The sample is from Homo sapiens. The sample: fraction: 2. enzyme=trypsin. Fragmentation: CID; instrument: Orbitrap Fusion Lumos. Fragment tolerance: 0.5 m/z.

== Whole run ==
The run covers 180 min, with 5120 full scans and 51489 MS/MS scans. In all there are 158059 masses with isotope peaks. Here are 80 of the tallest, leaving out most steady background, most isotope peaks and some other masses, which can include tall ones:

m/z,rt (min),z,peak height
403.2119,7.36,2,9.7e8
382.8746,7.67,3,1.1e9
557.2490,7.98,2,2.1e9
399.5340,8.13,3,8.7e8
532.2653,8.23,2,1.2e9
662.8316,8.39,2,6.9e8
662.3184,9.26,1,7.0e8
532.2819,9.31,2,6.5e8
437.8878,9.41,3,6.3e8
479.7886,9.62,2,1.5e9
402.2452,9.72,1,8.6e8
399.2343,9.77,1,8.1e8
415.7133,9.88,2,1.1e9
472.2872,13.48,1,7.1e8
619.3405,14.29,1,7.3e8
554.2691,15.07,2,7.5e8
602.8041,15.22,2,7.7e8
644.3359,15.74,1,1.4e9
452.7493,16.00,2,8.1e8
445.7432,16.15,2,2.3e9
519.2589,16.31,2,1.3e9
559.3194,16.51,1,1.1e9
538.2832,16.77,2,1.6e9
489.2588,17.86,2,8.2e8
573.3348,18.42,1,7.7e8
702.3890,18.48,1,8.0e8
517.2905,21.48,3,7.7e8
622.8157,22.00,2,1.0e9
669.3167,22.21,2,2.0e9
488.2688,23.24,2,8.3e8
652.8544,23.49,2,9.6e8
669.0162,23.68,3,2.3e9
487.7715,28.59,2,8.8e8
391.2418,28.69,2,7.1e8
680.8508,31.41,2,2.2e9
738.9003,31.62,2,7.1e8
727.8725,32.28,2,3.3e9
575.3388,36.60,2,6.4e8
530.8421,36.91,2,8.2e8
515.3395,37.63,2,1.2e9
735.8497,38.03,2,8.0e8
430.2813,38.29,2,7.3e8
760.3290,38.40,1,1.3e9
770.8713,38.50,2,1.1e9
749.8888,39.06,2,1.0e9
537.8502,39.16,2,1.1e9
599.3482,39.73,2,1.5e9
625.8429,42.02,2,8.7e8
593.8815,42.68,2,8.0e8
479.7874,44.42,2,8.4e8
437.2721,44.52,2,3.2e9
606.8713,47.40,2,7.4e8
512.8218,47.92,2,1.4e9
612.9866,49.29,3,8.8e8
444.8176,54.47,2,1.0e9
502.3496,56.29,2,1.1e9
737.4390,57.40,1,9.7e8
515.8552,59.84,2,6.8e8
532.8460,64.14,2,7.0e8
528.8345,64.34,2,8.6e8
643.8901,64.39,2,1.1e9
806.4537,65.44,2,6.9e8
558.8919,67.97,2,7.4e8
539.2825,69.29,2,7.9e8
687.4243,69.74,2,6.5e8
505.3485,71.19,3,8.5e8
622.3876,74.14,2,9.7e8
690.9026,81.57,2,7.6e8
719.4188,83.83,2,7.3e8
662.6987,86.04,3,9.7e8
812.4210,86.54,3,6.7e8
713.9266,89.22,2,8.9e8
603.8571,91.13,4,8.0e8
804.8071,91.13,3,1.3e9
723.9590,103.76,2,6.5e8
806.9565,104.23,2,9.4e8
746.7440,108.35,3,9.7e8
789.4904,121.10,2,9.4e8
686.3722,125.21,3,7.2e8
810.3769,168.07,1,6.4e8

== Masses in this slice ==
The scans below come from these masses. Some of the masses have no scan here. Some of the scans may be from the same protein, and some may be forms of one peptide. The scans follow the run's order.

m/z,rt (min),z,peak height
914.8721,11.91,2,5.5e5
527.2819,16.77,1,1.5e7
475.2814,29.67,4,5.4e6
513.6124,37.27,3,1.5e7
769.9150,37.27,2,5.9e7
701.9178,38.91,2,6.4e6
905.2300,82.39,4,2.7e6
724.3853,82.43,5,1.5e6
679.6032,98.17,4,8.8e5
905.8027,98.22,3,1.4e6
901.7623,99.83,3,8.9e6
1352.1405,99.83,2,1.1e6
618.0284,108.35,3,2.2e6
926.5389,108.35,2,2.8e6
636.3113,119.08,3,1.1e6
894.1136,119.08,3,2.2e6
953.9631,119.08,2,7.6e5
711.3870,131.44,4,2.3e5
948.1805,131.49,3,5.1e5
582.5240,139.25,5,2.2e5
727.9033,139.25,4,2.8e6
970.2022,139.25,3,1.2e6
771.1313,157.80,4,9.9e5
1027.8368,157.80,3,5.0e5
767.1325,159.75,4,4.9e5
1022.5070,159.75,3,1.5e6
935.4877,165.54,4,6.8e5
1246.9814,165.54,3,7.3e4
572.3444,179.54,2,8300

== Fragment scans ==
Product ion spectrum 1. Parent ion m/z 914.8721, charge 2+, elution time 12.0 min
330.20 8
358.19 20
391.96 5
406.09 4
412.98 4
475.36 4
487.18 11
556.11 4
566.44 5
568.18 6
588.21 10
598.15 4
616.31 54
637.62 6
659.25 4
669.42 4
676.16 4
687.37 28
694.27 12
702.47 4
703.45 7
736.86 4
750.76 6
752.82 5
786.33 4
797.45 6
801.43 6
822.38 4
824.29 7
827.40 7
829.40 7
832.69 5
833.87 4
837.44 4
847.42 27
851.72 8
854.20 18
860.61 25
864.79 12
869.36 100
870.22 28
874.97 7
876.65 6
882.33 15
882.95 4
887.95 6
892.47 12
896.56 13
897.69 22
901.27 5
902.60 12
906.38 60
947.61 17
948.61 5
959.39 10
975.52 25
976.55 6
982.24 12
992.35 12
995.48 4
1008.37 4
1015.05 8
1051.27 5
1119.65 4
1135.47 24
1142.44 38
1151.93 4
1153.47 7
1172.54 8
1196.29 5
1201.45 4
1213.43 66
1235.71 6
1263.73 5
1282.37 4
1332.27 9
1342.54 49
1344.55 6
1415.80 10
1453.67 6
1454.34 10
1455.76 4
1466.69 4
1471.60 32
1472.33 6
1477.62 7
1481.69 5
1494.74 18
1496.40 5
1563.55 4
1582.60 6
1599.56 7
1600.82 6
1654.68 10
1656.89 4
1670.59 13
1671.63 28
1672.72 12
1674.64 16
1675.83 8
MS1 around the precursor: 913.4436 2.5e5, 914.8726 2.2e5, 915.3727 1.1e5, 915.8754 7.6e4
Interpreted peaks: 406.09 = y3 +AC[+57.0215]R, 694.27 = y5 +QC[+57.0215], 854.20 = y6 +C[+57.0215], 982.24 = y7 +Q, 1142.44 = y8 +C[+57.0215], 1213.43 = y9 +A, 1342.54 = y10 +E, 1471.60 = y11 +E, 358.19 = b1 +[+229.1629]-Q, 487.18 = b2 +E, 616.31 = b3 +E, 687.37 = b4 +A, 847.42 = b5 +C[+57.0215], 975.52 = b6 +Q, 1135.47 = b7 +C[+57.0215], 1494.74 = b10 +QC[+57.0215]A, 1654.68 = b11 +C[+57.0215], 669.42 = b4-18, 829.40 = b5-18, 1477.62 = b10-17, 330.20 = a1, 588.21 = a3, 976.55 = b6 M+1
Best hit: [+229.1629]-QEEAC[+57.0215]QC[+57.0215]QC[+57.0215]AC[+57.0215]R [near certain]
Source protein: Metal regulatory transcription factor 1 (MTF1, Q14872)

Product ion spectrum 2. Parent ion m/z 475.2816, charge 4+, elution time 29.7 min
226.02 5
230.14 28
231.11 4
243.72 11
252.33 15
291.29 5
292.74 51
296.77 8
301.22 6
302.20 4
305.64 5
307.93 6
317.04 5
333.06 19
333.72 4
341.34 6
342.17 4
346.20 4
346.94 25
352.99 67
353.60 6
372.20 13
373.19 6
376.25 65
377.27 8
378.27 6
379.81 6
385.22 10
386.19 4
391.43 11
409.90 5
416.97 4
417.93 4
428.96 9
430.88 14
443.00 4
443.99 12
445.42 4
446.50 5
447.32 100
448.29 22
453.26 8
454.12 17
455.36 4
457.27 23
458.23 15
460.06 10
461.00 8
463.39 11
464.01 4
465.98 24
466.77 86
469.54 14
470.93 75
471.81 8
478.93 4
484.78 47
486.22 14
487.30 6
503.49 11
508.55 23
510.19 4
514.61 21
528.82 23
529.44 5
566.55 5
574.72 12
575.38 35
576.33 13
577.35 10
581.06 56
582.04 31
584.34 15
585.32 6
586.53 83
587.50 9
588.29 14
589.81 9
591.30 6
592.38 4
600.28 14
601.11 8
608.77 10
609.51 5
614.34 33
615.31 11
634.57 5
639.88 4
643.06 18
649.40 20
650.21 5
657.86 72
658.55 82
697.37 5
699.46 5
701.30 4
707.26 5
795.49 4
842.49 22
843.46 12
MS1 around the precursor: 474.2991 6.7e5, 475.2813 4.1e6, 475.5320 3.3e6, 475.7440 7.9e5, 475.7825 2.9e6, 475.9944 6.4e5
Interpreted peaks: 376.25 = y1 +K[+229.1629], 447.32 = y2 +A, 584.34 = y3 +H, 292.74 = y3^2, 699.46 = y4 +D, 528.82 = y5^2 +K[+229.1629], 352.99 = y5^3, 586.53 = y6^2 +D, 643.06 = y7^2 +L, 301.22 = b1 +[+229.1629]-A, 372.20 = b2 +A, 486.22 = b3 +N, 614.34 = b4 +Q, 842.49 = b6 +LD, 600.28 = b7^2 +K[+229.1629], 657.86 = b8^2 +D, 484.78 = b9^3 +H, 470.93 = p-18^4, 377.27 = y1 M+1, 448.29 = y2 M+1, 487.30 = b3 M+1, 585.32 = y3 M+1, 615.31 = b4 M+1, 843.46 = b6 M+1
Best hit: [+229.1629]-AANQLDK[+229.1629]DHAK[+229.1629] [near certain]
Source protein: Protein MTSS 2 (MTSS2, Q765P7)

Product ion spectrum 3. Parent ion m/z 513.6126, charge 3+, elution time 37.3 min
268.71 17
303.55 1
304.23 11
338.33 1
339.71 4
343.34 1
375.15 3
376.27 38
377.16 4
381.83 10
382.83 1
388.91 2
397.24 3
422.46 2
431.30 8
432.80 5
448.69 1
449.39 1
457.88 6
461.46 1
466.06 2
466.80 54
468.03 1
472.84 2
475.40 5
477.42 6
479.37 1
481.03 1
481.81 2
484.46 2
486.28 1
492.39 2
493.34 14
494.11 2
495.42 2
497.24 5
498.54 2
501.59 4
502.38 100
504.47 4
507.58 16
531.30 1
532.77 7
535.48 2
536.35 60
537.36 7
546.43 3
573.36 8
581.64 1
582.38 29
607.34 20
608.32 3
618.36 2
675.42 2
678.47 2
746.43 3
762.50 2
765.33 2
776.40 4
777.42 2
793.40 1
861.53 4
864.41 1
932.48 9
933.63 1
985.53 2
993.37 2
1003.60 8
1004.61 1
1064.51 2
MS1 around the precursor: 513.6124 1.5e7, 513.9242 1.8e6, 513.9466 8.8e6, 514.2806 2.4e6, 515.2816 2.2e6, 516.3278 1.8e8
Interpreted peaks: 376.27 = y1 +K[+229.1629], 536.35 = y2 +C[+57.0215], 268.71 = y2^2, 607.34 = y3 +A, 304.23 = y3^2, 339.71 = y4^2 +A, 397.24 = y5^2 +D, 746.43 = b5, 861.53 = b6 +D, 431.30 = b6^2, 932.48 = b7 +A, 466.80 = b7^2, 1003.60 = b8 +A, 502.38 = b8^2, 582.38 = b9^2 +C[+57.0215], 776.40 = y5-17, 457.88 = b7-18^2, 493.34 = b8-18^2, 573.36 = b9-18^2, 507.58 = p-18^3, 377.16 = y1 M+1, 537.36 = y2 M+1, 608.32 = y3 M+1, 777.42 = y5-17 M+1, 933.63 = b7 M+1, 1004.61 = b8 M+1
Best hit: [+229.1629]-LSTSQDAAC[+57.0215]K[+229.1629] [near certain]
Source protein: Serine/threonine-protein phosphatase 6 regulatory subunit 3 (PPP6R3, Q5H9R7)

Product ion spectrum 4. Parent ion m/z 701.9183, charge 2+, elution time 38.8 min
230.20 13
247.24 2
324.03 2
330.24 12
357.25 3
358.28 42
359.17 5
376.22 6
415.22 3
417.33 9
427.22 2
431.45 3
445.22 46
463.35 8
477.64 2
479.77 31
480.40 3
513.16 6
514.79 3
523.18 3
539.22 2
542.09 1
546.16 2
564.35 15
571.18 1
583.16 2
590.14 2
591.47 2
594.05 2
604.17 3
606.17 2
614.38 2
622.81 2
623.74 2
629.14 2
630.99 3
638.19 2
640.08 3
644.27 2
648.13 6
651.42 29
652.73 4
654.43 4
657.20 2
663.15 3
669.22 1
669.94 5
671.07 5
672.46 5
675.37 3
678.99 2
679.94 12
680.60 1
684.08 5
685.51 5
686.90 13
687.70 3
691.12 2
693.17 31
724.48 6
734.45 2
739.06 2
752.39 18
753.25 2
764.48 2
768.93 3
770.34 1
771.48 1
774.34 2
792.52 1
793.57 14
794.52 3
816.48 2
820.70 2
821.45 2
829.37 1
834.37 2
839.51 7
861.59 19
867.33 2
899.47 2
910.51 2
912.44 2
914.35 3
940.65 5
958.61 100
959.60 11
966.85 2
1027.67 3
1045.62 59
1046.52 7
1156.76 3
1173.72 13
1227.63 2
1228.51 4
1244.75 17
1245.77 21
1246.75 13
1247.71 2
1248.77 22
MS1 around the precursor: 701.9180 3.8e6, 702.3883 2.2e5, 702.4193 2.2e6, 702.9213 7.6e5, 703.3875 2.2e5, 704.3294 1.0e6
Interpreted peaks: 376.22 = y1 +K[+229.1629], 463.35 = y2 +S, 564.35 = y3 +T, 651.42 = y4 +S, 861.59 = y6 +PI, 431.45 = y6^2, 958.61 = y7 +P, 479.77 = y7^2, 1045.62 = y8 +S, 358.28 = b1 +[+229.1629]-Q, 445.22 = b2 +S, 752.39 = b5 +PPI, 839.51 = b6 +S, 427.22 = b2-18, 734.45 = b5-18, 330.24 = a1, 417.33 = a2, 724.48 = a5, 693.17 = p-18^2, 359.17 = b1 M+1, 753.25 = b5 M+1, 959.60 = y7 M+1, 1046.52 = y8 M+1
Best hit: [+229.1629]-QSPPISTSK[+229.1629] [near certain]
Source protein: Dual specificity protein kinase TTK (TTK, P33981)

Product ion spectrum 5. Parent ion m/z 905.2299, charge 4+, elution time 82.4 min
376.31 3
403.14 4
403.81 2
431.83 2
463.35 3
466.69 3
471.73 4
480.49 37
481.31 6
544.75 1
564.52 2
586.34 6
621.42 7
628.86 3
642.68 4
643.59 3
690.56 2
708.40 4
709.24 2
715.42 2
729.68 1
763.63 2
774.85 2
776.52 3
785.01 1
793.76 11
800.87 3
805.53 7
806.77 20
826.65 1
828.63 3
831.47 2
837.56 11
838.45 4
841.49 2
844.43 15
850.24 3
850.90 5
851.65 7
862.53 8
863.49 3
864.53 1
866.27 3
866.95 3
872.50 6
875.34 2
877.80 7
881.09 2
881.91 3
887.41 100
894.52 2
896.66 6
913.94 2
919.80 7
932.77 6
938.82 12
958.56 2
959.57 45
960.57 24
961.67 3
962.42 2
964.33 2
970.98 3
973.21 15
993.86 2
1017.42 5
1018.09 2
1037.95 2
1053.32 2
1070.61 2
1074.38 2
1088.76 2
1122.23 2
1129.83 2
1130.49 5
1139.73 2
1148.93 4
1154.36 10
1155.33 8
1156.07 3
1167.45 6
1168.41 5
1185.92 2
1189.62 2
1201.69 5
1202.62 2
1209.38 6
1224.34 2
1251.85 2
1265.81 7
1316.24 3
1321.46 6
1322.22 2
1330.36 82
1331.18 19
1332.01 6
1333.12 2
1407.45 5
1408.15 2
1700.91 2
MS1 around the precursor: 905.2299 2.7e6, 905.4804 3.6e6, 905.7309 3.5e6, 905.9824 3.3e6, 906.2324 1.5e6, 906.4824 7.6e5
Interpreted peaks: 376.31 = y1 +K[+229.1629], 463.35 = y2 +S, 564.52 = y3 +T, 621.42 = y4 +G, 708.40 = y5 +S, 805.53 = y6 +P, 862.53 = y7 +G, 431.83 = y7^2, 959.57 = y8 +P, 480.49 = y8^2, 1088.76 = y9 +E, 1201.69 = y10 +L, 837.56 = y12^2 +K[+229.1629]D, 1224.34 = y19^2, 586.34 = b6^2, 793.76 = b10^2, 1700.91 = b11 +D, 973.21 = b13^2 +ED, 1209.38 = b15^2 +K[+229.1629]D, 806.77 = b15^3, 1265.81 = b16^2 +L, 1330.36 = b17^2 +E, 887.41 = b17^3, 1407.45 = b19^2 +PG, 938.82 = b19^3, 690.56 = a2, 844.43 = b16^3 or y7-18, 709.24 = y5 M+1, 863.49 = y7 M+1, 1202.62 = y10 M+1
Best hit: [+229.1629]-MK[+229.1629]LEPNLGEDDEDK[+229.1629]DLEPGPSGTSK[+229.1629] [near certain]
Source protein: Symplekin (SYMPK, Q92797)

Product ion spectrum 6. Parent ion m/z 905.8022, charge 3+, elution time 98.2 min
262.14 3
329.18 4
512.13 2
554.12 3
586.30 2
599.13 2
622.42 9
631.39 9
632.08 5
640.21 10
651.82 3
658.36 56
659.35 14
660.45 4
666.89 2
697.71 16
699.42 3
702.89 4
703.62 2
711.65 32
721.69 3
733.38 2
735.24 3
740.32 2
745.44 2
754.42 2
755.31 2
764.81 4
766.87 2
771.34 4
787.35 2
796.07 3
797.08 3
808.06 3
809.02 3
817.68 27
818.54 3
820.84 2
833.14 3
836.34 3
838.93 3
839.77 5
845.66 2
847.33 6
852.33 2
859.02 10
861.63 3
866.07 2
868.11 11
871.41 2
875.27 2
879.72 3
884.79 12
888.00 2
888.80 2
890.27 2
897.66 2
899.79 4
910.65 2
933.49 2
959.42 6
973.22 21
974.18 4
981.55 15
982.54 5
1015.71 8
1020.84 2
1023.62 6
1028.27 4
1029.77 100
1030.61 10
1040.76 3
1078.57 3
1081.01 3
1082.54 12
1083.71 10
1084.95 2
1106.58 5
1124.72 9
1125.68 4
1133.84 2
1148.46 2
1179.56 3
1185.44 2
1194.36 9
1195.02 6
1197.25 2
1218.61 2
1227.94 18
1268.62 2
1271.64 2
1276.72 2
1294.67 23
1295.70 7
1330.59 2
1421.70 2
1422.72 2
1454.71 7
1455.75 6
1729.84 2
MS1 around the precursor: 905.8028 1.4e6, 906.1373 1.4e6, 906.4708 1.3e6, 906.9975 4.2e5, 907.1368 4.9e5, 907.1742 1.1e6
Interpreted peaks: 262.14 = y2 +SR, 658.36 = y6, 771.34 = y7 +L, 981.55 = y9 +PL, 1082.54 = y10 +T, 1294.67 = y12 +PD, 1454.71 = y13 +C[+57.0215], 1194.36 = y22^2, 329.18 = b1 +[+229.1629]-V, 910.65 = b7, 1023.62 = b8 +L, 1124.72 = b9 +T, 631.39 = b10^2 +H, 1421.70 = b11 +C[+57.0215], 711.65 = b11^2, 817.68 = b13^2 +PD, 868.11 = b14^2 +T, 973.22 = b16^2 +PL, 1029.77 = b17^2 +L, 1227.94 = b21^2, 754.42 = y7-17, 622.42 = b10-18^2, 859.02 = b14-18^2, 659.35 = y6 M+1, 982.54 = y9 M+1, 1083.71 = y10 M+1, 1125.68 = b9 M+1, 1295.70 = y12 M+1, 1422.72 = b11 M+1, 1455.75 = y13 M+1
Best hit: [+229.1629]-VPAGVQELTHC[+57.0215]PDTPLLPPSDSR [near certain]
Source protein: Isoform 6 of Ankyrin repeat and KH domain-containing protein 1 (ANKHD1, Q8IWZ3-6)

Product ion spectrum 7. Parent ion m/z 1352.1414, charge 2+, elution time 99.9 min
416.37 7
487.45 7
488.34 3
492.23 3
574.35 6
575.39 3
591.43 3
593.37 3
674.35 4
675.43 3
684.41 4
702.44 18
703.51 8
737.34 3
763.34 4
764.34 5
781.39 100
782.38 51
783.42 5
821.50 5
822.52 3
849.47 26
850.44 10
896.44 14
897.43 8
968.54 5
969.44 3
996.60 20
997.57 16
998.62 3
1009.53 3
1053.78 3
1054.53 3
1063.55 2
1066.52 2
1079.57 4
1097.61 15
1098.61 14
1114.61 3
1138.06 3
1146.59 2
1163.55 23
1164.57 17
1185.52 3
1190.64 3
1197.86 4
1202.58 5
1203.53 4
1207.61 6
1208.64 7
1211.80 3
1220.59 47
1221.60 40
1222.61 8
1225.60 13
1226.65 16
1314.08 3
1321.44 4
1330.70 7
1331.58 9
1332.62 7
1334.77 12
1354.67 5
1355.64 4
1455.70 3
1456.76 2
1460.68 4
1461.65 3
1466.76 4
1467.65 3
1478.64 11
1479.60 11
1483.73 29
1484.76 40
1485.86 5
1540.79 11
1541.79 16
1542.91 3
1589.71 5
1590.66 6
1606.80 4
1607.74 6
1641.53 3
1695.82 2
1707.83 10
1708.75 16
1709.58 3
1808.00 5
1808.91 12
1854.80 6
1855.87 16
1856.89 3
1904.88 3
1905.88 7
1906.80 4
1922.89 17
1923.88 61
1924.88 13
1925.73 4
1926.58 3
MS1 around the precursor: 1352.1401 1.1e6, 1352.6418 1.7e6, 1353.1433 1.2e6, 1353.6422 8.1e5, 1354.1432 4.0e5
Interpreted peaks: 492.23 = y4, 593.37 = y5 +T, 781.39 = y7 +GM, 896.44 = y8 +D, 1009.53 = y9 +I, 1066.52 = y10 +G, 1163.55 = y11 +P, 1220.59 = y12 +G, 1478.64 = y14 +EE, 1606.80 = y15 +Q, 1707.83 = y16 +T, 1854.80 = y17 +F, 416.37 = b2 +[+229.1629]-SV, 487.45 = b3 +A, 574.35 = b4 +S, 702.44 = b5 +Q, 849.47 = b6 +F, 996.60 = b7 +F, 1097.61 = b8 +T, 1225.60 = b9 +Q, 1354.67 = b10 +E, 1483.73 = b11 +E, 1540.79 = b12 +G, 1808.00 = b15 +PGI, 1922.89 = b16 +D, 763.34 = y7-18, 764.34 = y7-17, 1146.59 = y11-17, 1202.58 = y12-18, 1331.58 = y13-18, 1460.68 = y14-18, 1589.71 = y15-17, 684.41 = b5-18, 1079.57 = b8-18, 1207.61 = b9-18, 1208.64 = b9-17, 1466.76 = b11-17, 1904.88 = b16-18, 1905.88 = b16-17, 674.35 = a5, 821.50 = a6, 968.54 = a7, 488.34 = b3 M+1, 703.51 = b5 M+1, 782.38 = y7 M+1, 850.44 = b6 M+1, 897.43 = y8 M+1, 997.57 = b7 M+1, 1164.57 = y11 M+1, 1221.60 = y12 M+1, 1355.64 = b10 M+1, 1467.65 = b11-17 M+1, 1479.60 = y14 M+1, 1906.80 = b16-17 M+1
Best hit: [+229.1629]-SVASQFFTQEEGPGIDGMTTSER [near certain]
Source protein: Symplekin (SYMPK, Q92797)

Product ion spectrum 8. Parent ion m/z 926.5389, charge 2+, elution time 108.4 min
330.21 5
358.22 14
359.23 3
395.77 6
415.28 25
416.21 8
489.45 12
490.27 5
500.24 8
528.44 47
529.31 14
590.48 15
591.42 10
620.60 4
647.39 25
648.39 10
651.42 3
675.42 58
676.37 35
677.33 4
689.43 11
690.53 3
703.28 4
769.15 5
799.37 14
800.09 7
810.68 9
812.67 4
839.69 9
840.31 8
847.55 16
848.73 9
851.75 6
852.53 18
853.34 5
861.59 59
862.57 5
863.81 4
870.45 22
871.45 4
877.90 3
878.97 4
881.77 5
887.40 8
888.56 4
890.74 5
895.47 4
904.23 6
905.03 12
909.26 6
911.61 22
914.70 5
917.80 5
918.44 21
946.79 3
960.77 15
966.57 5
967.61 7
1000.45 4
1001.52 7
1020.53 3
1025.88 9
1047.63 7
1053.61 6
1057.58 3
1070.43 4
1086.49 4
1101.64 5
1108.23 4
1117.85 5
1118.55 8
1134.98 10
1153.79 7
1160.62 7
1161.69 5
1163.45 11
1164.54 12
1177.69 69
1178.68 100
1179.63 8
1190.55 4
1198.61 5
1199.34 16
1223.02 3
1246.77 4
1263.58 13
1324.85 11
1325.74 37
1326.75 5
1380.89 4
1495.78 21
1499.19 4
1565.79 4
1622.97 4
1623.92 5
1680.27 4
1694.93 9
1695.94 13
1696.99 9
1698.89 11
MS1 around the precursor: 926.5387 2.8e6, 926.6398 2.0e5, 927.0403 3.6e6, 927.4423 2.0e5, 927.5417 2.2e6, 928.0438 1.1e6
Interpreted peaks: 489.45 = y2 +K[+229.1629]I, 590.48 = y3 +T, 689.43 = y4 +V, 852.53 = y5 +Y, 966.57 = y6 +N, 1177.69 = y8 +PN, 1324.85 = y9 +F, 358.22 = b1 +[+229.1629]-Q, 415.28 = b2 +G, 528.44 = b3 +L, 675.42 = b4 +F, 1000.45 = b7 +PNN, 1160.62 = y8-17, 330.21 = a1, 500.24 = a3, 647.39 = a4, 359.23 = b1 M+1, 416.21 = b2 M+1, 490.27 = y2 M+1, 529.31 = b3 M+1, 690.53 = y4 M+1, 853.34 = y5 M+1, 1161.69 = y8-17 M+1
Best hit: [+229.1629]-QGLFPNNYVTK[+229.1629]I [near certain]
Source protein: Unconventional myosin-Ie (MYO1E, Q12965)

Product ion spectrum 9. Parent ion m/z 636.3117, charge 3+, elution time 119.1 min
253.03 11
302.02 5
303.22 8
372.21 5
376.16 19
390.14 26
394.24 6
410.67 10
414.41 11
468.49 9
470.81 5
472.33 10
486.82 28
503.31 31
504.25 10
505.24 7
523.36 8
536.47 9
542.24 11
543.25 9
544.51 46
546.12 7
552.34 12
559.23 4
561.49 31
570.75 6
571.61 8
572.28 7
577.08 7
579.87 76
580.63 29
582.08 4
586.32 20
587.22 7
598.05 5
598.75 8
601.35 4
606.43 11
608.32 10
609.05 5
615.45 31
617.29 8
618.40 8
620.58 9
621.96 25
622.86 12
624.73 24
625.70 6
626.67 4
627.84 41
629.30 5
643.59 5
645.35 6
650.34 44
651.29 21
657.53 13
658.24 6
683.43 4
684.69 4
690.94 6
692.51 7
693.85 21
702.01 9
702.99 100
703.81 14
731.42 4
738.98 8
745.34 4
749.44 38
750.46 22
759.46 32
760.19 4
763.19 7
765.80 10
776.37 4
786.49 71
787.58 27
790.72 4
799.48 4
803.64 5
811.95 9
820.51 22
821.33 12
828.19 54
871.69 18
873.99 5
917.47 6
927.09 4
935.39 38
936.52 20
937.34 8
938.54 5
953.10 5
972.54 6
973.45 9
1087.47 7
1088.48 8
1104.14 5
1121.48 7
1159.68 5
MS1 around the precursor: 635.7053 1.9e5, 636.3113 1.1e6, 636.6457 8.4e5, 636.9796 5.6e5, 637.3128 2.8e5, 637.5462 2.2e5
Interpreted peaks: 253.03 = y2 +SF, 390.14 = y3 +H, 503.31 = y4 +L, 650.34 = y5 +M[+15.9949], 749.44 = y6 +V, 820.51 = y7 +A, 410.67 = y7^2, 935.39 = y8 +D, 468.49 = y8^2, 1121.48 = y9 +W, 561.49 = y9^2, 683.43 = y11^2 +DE, 414.41 = b2 +[+229.1629]-AL, 657.53 = b4 +QD, 786.49 = b5 +E, 972.54 = b6 +W, 544.51 = b7^2 +D, 579.87 = b8^2 +A, 702.99 = b10^2 +VM[+15.9949], 759.46 = b11^2 +L, 828.19 = b12^2 +H, 871.69 = b13^2 +S, 372.21 = y3-18, 731.42 = y6-18, 917.47 = y8-18, 552.34 = y9-18^2, 620.58 = b9-18^2, 693.85 = b10-18^2, 504.25 = y4 M+1, 651.29 = y5 M+1, 750.46 = y6 M+1, 787.58 = b5 M+1, 821.33 = y7 M+1, 936.52 = y8 M+1
Best hit: [+229.1629]-ALQDEWDAVM[+15.9949]LHSF [near certain]
Source protein: Pre-mRNA-processing factor 19 (PRPF19, Q9UMS4)

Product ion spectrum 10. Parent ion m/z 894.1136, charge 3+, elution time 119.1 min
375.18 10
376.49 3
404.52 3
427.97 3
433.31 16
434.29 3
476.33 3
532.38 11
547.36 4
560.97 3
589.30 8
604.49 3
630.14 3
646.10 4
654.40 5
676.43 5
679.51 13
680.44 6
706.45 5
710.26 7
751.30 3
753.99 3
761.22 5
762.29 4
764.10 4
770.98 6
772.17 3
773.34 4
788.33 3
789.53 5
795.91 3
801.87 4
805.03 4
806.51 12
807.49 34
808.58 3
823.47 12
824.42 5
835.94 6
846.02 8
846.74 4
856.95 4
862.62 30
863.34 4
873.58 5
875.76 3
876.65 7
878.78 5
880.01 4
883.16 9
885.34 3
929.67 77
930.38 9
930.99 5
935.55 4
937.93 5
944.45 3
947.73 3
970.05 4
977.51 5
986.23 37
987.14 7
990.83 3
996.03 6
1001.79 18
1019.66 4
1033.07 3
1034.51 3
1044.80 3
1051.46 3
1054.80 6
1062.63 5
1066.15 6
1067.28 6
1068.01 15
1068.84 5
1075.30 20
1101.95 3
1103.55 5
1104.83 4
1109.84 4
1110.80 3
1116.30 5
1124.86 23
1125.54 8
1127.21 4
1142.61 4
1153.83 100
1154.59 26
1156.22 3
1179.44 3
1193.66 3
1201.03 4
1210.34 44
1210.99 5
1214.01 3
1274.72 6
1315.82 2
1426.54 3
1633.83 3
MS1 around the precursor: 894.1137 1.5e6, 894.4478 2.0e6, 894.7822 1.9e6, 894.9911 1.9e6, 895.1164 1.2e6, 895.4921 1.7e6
Interpreted peaks: 433.31 = y2 +GK[+229.1629], 532.38 = y3 +V, 679.51 = y4 +F, 807.49 = y5 +Q, 935.55 = y6 +Q, 1274.72 = y9 +PEL, 770.98 = y11^2 +EH, 929.67 = y14^2 +GME, 986.23 = y15^2 +I, 1068.01 = y16^2 +Y, 1125.54 = y17^2 +D, 1153.83 = y18^2 +G, 1210.34 = y19^2 +I, 375.18 = b3 +NFI, 547.36 = b5 +GD, 710.26 = b6 +Y, 823.47 = b7 +I, 1001.79 = b17^2, 1075.30 = b18^2 +F, 789.53 = y5-18, 434.29 = y2 M+1, 680.44 = y4 M+1, 808.58 = y5 M+1, 824.42 = b7 M+1
Best hit: NFIGDYIGMEEHPELQQFVGK[+229.1629] [near certain]
Source protein: Unconventional myosin-Ie (MYO1E, Q12965)

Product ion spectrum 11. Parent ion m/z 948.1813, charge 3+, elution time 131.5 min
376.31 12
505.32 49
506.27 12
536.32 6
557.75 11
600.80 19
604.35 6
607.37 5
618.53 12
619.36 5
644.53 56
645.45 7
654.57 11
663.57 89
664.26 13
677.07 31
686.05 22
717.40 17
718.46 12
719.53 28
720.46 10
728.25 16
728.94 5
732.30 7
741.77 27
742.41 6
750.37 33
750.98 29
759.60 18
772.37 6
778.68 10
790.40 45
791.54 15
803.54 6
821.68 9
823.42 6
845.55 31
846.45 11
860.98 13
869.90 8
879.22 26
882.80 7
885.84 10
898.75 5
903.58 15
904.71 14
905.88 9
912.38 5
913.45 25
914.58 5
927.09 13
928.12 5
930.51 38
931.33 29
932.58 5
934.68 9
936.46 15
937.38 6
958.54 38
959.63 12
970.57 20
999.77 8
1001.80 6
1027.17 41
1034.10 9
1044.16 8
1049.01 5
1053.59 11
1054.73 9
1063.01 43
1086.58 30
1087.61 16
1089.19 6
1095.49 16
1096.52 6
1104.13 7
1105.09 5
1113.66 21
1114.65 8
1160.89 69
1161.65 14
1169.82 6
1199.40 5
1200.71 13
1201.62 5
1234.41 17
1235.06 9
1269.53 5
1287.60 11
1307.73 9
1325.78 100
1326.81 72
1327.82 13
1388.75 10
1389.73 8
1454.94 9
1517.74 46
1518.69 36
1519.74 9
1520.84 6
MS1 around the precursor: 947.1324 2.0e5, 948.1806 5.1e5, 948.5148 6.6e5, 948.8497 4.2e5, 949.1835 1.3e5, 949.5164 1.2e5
Interpreted peaks: 376.31 = y1 +K[+229.1629], 505.32 = y2 +E, 618.53 = y3 +L, 719.53 = y4 +T, 790.40 = y5 +A, 903.58 = y6 +L, 1113.66 = y8 +PL, 1325.78 = y10 +PD, 663.57 = y10^2, 1454.94 = y11 +E, 728.25 = y11^2, 778.68 = y12^2 +T, 879.22 = y14^2 +NS, 999.77 = y16^2 +IQ, 604.35 = b3 +[+229.1629]-DQM, 717.40 = b4 +L, 845.55 = b5 +Q, 958.54 = b6 +I, 1086.58 = b7 +Q, 1200.71 = b8 +N, 1287.60 = b9 +S, 644.53 = b9^2, 1388.75 = b10 +T, 1517.74 = b11 +E, 759.60 = b11^2, 970.57 = b15^2, 1027.17 = b16^2 +L, 1063.01 = b17^2 +A, 1169.82 = b19^2 +TL, 1234.41 = b20^2 +E, 1307.73 = y10-18, 654.57 = y10-18^2, 686.05 = b10-18^2, 750.37 = b11-18^2, 1053.59 = b17-18^2, 1104.13 = b18-18^2, 1160.89 = b19-18^2, 930.51 = a6, 506.27 = y2 M+1, 619.36 = y3 M+1, 720.46 = y4 M+1, 791.54 = y5 M+1, 846.45 = b5 M+1, 959.63 = b6 M+1, 1087.61 = b7 M+1, 1114.65 = y8 M+1, 1201.62 = b8 M+1, 1326.81 = y10 M+1, 1389.73 = b10 M+1, 1518.69 = b11 M+1
Best hit: [+229.1629]-DQMLQIQNSTEPDPLLATLEK[+229.1629] [near certain]
Source protein: Serine/threonine-protein phosphatase 6 regulatory subunit 3 (PPP6R3, Q5H9R7)

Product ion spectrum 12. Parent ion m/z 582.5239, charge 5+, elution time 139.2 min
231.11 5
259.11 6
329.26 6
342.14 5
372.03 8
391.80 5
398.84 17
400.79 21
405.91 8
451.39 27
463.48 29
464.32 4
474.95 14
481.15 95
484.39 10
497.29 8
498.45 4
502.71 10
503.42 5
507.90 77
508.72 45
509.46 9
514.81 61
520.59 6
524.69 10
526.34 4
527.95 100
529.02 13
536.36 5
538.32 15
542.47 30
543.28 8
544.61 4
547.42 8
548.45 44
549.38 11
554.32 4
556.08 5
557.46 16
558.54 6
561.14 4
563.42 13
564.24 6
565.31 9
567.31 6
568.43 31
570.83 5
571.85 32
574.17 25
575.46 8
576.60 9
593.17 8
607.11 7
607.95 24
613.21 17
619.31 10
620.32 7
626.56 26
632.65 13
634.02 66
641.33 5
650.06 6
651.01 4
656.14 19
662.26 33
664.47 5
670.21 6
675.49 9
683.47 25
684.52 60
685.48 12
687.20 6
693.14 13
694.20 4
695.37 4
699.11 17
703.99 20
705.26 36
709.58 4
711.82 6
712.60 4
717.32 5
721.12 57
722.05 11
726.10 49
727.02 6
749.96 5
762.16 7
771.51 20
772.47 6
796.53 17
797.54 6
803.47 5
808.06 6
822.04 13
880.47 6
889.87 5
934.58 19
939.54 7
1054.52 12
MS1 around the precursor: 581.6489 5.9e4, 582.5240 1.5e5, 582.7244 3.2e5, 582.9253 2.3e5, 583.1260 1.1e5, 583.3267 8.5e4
Interpreted peaks: 400.79 = y5^2, 451.39 = y6^2 +T, 507.90 = y7^2 +L, 557.46 = y8^2 +V, 607.95 = y9^2 +T, 721.12 = y11^2 +PE, 481.15 = y11^3, 771.51 = y12^2 +T, 514.81 = y12^3, 822.04 = y13^2 +T, 548.45 = y13^3, 619.31 = y15^3 +VL, 662.26 = y16^3 +E, 705.26 = y17^3 +E, 329.26 = b1 +[+229.1629]-V, 497.29 = b3 +PA, 626.56 = b4 +E, 683.47 = b5 +G, 796.53 = b6 +L, 1054.52 = b8 +EE, 527.95 = b8^2, 634.02 = b10^2 +VL, 684.52 = b11^2 +T, 675.49 = b11-18^2, 726.10 = b12-18^2, 797.54 = b6 M+1
Best hit: [+229.1629]-VPAEGLEEVLTTPETVLTGHTEK[+229.1629] [near certain]
Source protein: Coronin-7 (CORO7, P57737)

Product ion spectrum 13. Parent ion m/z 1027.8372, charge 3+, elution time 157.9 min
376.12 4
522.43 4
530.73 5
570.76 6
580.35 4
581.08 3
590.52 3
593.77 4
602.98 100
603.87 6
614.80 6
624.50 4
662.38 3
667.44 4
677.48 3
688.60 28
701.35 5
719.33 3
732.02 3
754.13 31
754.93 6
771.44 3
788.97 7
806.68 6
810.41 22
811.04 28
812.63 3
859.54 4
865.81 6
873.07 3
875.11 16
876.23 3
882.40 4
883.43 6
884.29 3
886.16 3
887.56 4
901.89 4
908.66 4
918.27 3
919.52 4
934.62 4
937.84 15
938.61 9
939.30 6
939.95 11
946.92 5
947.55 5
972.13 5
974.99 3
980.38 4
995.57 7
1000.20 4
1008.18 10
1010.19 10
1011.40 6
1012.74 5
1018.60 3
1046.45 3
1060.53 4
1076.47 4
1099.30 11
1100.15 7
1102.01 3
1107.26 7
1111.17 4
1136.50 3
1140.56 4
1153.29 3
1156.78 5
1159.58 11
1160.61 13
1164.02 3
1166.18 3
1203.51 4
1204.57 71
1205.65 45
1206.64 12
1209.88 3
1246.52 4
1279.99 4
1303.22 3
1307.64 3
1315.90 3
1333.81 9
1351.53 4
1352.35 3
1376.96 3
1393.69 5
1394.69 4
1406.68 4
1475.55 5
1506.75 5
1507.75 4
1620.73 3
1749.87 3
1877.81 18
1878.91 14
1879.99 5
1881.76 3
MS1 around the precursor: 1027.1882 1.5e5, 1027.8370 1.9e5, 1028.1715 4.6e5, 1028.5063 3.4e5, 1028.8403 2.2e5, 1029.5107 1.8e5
Interpreted peaks: 376.12 = y1 +K[+229.1629], 882.40 = y5, 1010.19 = y6 +Q, 1204.57 = y8 +PP, 602.98 = y8^2, 1333.81 = y9 +E, 947.55 = b6, 1060.53 = b7 +L, 1159.58 = b8 +V, 1393.69 = b10 +SF, 1506.75 = b11 +I, 754.13 = b11^2, 810.41 = b12^2 +I, 875.11 = b13^2 +E, 1877.81 = b14 +E, 939.95 = b14^2, 1205.65 = y8 M+1, 1394.69 = b10 M+1, 1507.75 = b11 M+1, 1878.91 = b14 M+1
Best hit: [+229.1629]-AEC[+57.0215]LEDLVSFIIEEPPQDM[+15.9949]DEK[+229.1629] [near certain]
Source protein: Serine/threonine-protein phosphatase 6 regulatory subunit 3 (PPP6R3, Q5H9R7)

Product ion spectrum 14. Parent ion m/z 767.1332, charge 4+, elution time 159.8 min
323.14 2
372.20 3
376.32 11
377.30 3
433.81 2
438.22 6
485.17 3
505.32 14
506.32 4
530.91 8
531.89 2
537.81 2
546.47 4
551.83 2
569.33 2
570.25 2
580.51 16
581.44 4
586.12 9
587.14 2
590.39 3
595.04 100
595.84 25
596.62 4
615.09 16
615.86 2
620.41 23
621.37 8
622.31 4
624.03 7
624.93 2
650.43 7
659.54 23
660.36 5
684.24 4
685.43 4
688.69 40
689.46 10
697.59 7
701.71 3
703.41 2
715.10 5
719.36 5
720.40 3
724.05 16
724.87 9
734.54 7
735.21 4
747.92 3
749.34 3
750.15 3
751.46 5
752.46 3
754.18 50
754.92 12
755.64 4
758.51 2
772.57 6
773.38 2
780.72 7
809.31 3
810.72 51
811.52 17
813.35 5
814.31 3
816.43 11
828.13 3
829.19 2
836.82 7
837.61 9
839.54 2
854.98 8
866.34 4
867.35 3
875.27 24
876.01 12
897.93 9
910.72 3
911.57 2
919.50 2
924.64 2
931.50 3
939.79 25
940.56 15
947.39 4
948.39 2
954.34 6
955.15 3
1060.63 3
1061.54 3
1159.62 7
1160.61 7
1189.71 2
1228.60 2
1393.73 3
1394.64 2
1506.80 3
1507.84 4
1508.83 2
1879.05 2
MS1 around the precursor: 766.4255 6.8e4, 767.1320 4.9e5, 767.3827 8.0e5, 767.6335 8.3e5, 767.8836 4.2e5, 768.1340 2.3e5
Compared with scan 13, this peptide measures about 15.99 Da lighter. The peaks in common include that scan's b8, b10, b11, b11^2, b12^2, b13^2, b14^2 and y1. Shifted by that mass, divided by the ion's charge: that scan's y8^2 to 595.04.
Interpreted peaks: 376.32 = y1 +K[+229.1629], 505.32 = y2 +E, 620.41 = y3 +D, 751.46 = y4 +M, 595.04 = y8^2, 659.54 = y9^2 +E, 724.05 = y10^2 +E, 910.72 = y13^2 +FII, 590.39 = b3 +[+229.1629]-AEC[+57.0215], 703.41 = b4 +L, 947.39 = b6 +ED, 1060.63 = b7 +L, 530.91 = b7^2, 1159.62 = b8 +V, 580.51 = b8^2, 1393.73 = b10 +SF, 1506.80 = b11 +I, 754.18 = b11^2, 810.72 = b12^2 +I, 875.27 = b13^2 +E, 939.79 = b14^2 +E, 685.43 = b4-18, 1228.60 = b9-18, 377.30 = y1 M+1, 506.32 = y2 M+1, 621.37 = y3 M+1, 752.46 = y4 M+1, 948.39 = b6 M+1, 1061.54 = b7 M+1, 1394.64 = b10 M+1
Best hit: [+229.1629]-AEC[+57.0215]LEDLVSFIIEEPPQDMDEK[+229.1629] [near certain]
Source protein: Serine/threonine-protein phosphatase 6 regulatory subunit 3 (PPP6R3, Q5H9R7)

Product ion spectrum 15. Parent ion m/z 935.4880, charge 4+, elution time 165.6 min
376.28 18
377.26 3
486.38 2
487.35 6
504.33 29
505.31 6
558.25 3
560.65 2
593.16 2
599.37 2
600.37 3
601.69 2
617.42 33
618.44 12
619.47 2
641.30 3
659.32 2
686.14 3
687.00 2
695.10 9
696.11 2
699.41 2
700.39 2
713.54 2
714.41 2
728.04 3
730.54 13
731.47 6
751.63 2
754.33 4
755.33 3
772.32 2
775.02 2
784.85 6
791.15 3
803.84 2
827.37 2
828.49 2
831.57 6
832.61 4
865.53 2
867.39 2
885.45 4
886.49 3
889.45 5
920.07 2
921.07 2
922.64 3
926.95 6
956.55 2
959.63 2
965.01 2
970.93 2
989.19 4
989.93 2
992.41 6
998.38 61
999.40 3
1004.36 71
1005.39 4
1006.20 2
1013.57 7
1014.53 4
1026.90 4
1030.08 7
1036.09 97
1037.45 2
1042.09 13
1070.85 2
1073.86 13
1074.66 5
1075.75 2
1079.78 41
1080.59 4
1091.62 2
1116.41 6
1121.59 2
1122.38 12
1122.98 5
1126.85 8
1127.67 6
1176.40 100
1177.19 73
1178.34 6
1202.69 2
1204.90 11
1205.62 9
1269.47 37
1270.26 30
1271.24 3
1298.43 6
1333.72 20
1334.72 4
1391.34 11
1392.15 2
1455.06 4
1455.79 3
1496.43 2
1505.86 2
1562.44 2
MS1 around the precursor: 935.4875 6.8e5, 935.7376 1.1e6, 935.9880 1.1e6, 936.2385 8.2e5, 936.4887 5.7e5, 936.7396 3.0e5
Interpreted peaks: 376.28 = y1 +K[+229.1629], 504.33 = y2 +Q, 617.42 = y3 +L, 730.54 = y4 +L, 831.57 = y5 +T, 695.10 = y11^2, 1079.78 = y18^2, 1176.40 = b20^2, 1204.90 = b21^2 +G, 1269.47 = b22^2 +E, 486.38 = y2-18, 487.35 = y2-17, 599.37 = y3-18, 600.37 = y3-17, 377.26 = y1 M+1, 505.31 = y2 M+1, 618.44 = y3 M+1, 731.47 = y4 M+1, 832.61 = y5 M+1
Best hit: [+229.1629]-VNPPGIMSILDDVC[+57.0215]ATMHAVGEGADQTLLQK[+229.1629] [very likely]
Source protein: Unconventional myosin-Ie (MYO1E, Q12965)

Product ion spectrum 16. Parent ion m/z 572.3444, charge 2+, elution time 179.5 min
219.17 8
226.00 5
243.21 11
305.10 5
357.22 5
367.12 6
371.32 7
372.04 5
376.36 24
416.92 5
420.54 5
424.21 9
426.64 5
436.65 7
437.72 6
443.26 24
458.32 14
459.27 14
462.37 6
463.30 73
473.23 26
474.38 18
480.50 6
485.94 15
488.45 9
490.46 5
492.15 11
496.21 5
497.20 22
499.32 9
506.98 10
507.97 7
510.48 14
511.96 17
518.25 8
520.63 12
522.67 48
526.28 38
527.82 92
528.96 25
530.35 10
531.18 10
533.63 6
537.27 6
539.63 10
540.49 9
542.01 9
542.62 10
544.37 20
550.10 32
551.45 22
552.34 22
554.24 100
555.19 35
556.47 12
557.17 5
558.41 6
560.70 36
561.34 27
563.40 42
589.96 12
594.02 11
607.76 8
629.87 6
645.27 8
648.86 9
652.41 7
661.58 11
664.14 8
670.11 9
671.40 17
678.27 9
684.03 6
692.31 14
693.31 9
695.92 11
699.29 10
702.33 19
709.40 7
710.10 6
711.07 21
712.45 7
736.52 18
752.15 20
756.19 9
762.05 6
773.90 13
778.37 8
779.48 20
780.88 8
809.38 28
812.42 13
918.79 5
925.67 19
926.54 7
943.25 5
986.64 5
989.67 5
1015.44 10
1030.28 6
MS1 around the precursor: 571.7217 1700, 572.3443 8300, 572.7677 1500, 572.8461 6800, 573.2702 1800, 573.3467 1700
Interpreted peaks: no assignments
Best hit: none found

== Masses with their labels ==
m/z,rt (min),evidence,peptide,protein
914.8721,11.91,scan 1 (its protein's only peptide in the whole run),[+229.1629]-QEEAC[+57.0215]QC[+57.0215]QC[+57.0215]AC[+57.0215]R,MTF1 (rests on one peptide)
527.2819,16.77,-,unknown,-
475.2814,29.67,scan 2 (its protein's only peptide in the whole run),[+229.1629]-AANQLDK[+229.1629]DHAK[+229.1629],MTSS2 (rests on one peptide)
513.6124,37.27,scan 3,[+229.1629]-LSTSQDAAC[+57.0215]K[+229.1629],PPP6R3
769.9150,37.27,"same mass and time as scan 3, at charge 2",[+229.1629]-LSTSQDAAC[+57.0215]K[+229.1629],PPP6R3
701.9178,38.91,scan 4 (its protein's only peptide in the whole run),[+229.1629]-QSPPISTSK[+229.1629],TTK (rests on one peptide)
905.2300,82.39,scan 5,[+229.1629]-MK[+229.1629]LEPNLGEDDEDK[+229.1629]DLEPGPSGTSK[+229.1629],SYMPK
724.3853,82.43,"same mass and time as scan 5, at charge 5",[+229.1629]-MK[+229.1629]LEPNLGEDDEDK[+229.1629]DLEPGPSGTSK[+229.1629],SYMPK
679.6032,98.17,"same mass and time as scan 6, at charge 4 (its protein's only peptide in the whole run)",[+229.1629]-VPAGVQELTHC[+57.0215]PDTPLLPPSDSR,ANKHD1 (rests on one peptide)
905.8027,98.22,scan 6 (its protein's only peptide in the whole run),[+229.1629]-VPAGVQELTHC[+57.0215]PDTPLLPPSDSR,ANKHD1 (rests on one peptide)
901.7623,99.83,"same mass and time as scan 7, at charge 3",[+229.1629]-SVASQFFTQEEGPGIDGMTTSER,SYMPK
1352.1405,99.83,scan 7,[+229.1629]-SVASQFFTQEEGPGIDGMTTSER,SYMPK
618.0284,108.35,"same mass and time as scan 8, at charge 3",[+229.1629]-QGLFPNNYVTK[+229.1629]I,MYO1E
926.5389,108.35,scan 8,[+229.1629]-QGLFPNNYVTK[+229.1629]I,MYO1E
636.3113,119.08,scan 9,[+229.1629]-ALQDEWDAVM[+15.9949]LHSF,PRPF19
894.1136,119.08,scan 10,NFIGDYIGMEEHPELQQFVGK[+229.1629],MYO1E
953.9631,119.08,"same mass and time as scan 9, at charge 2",[+229.1629]-ALQDEWDAVM[+15.9949]LHSF,PRPF19
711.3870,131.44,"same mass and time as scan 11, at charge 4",[+229.1629]-DQMLQIQNSTEPDPLLATLEK[+229.1629],PPP6R3
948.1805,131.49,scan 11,[+229.1629]-DQMLQIQNSTEPDPLLATLEK[+229.1629],PPP6R3
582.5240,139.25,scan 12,[+229.1629]-VPAEGLEEVLTTPETVLTGHTEK[+229.1629],CORO7
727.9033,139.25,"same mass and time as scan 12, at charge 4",[+229.1629]-VPAEGLEEVLTTPETVLTGHTEK[+229.1629],CORO7
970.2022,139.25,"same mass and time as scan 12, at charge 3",[+229.1629]-VPAEGLEEVLTTPETVLTGHTEK[+229.1629],CORO7
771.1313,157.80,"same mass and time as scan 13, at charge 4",[+229.1629]-AEC[+57.0215]LEDLVSFIIEEPPQDM[+15.9949]DEK[+229.1629],PPP6R3
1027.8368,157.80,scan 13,[+229.1629]-AEC[+57.0215]LEDLVSFIIEEPPQDM[+15.9949]DEK[+229.1629],PPP6R3
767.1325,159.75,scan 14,[+229.1629]-AEC[+57.0215]LEDLVSFIIEEPPQDMDEK[+229.1629],PPP6R3
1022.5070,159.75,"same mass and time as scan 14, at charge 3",[+229.1629]-AEC[+57.0215]LEDLVSFIIEEPPQDMDEK[+229.1629],PPP6R3
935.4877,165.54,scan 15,[+229.1629]-VNPPGIMSILDDVC[+57.0215]ATMHAVGEGADQTLLQK[+229.1629],MYO1E
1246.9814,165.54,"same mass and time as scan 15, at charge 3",[+229.1629]-VNPPGIMSILDDVC[+57.0215]ATMHAVGEGADQTLLQK[+229.1629],MYO1E
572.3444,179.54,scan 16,unknown,-

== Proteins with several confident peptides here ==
- Scans 3, 11, 13 and 14: 3 peptides of Serine/threonine-protein phosphatase 6 regulatory subunit 3 (PPP6R3, Q5H9R7). These scans cover residues 51-72, 224-244 and 822-831 of its 873 residues.
- Scans 5 and 7: 2 peptides of Symplekin (SYMPK, Q92797). These scans cover residues 13-35 and 360-384 of its 1274 residues.
- Scans 8, 10 and 15: 3 peptides of Unconventional myosin-Ie (MYO1E, Q12965). These scans cover residues 454-484, 740-760 and 1097-1108 of its 1108 residues.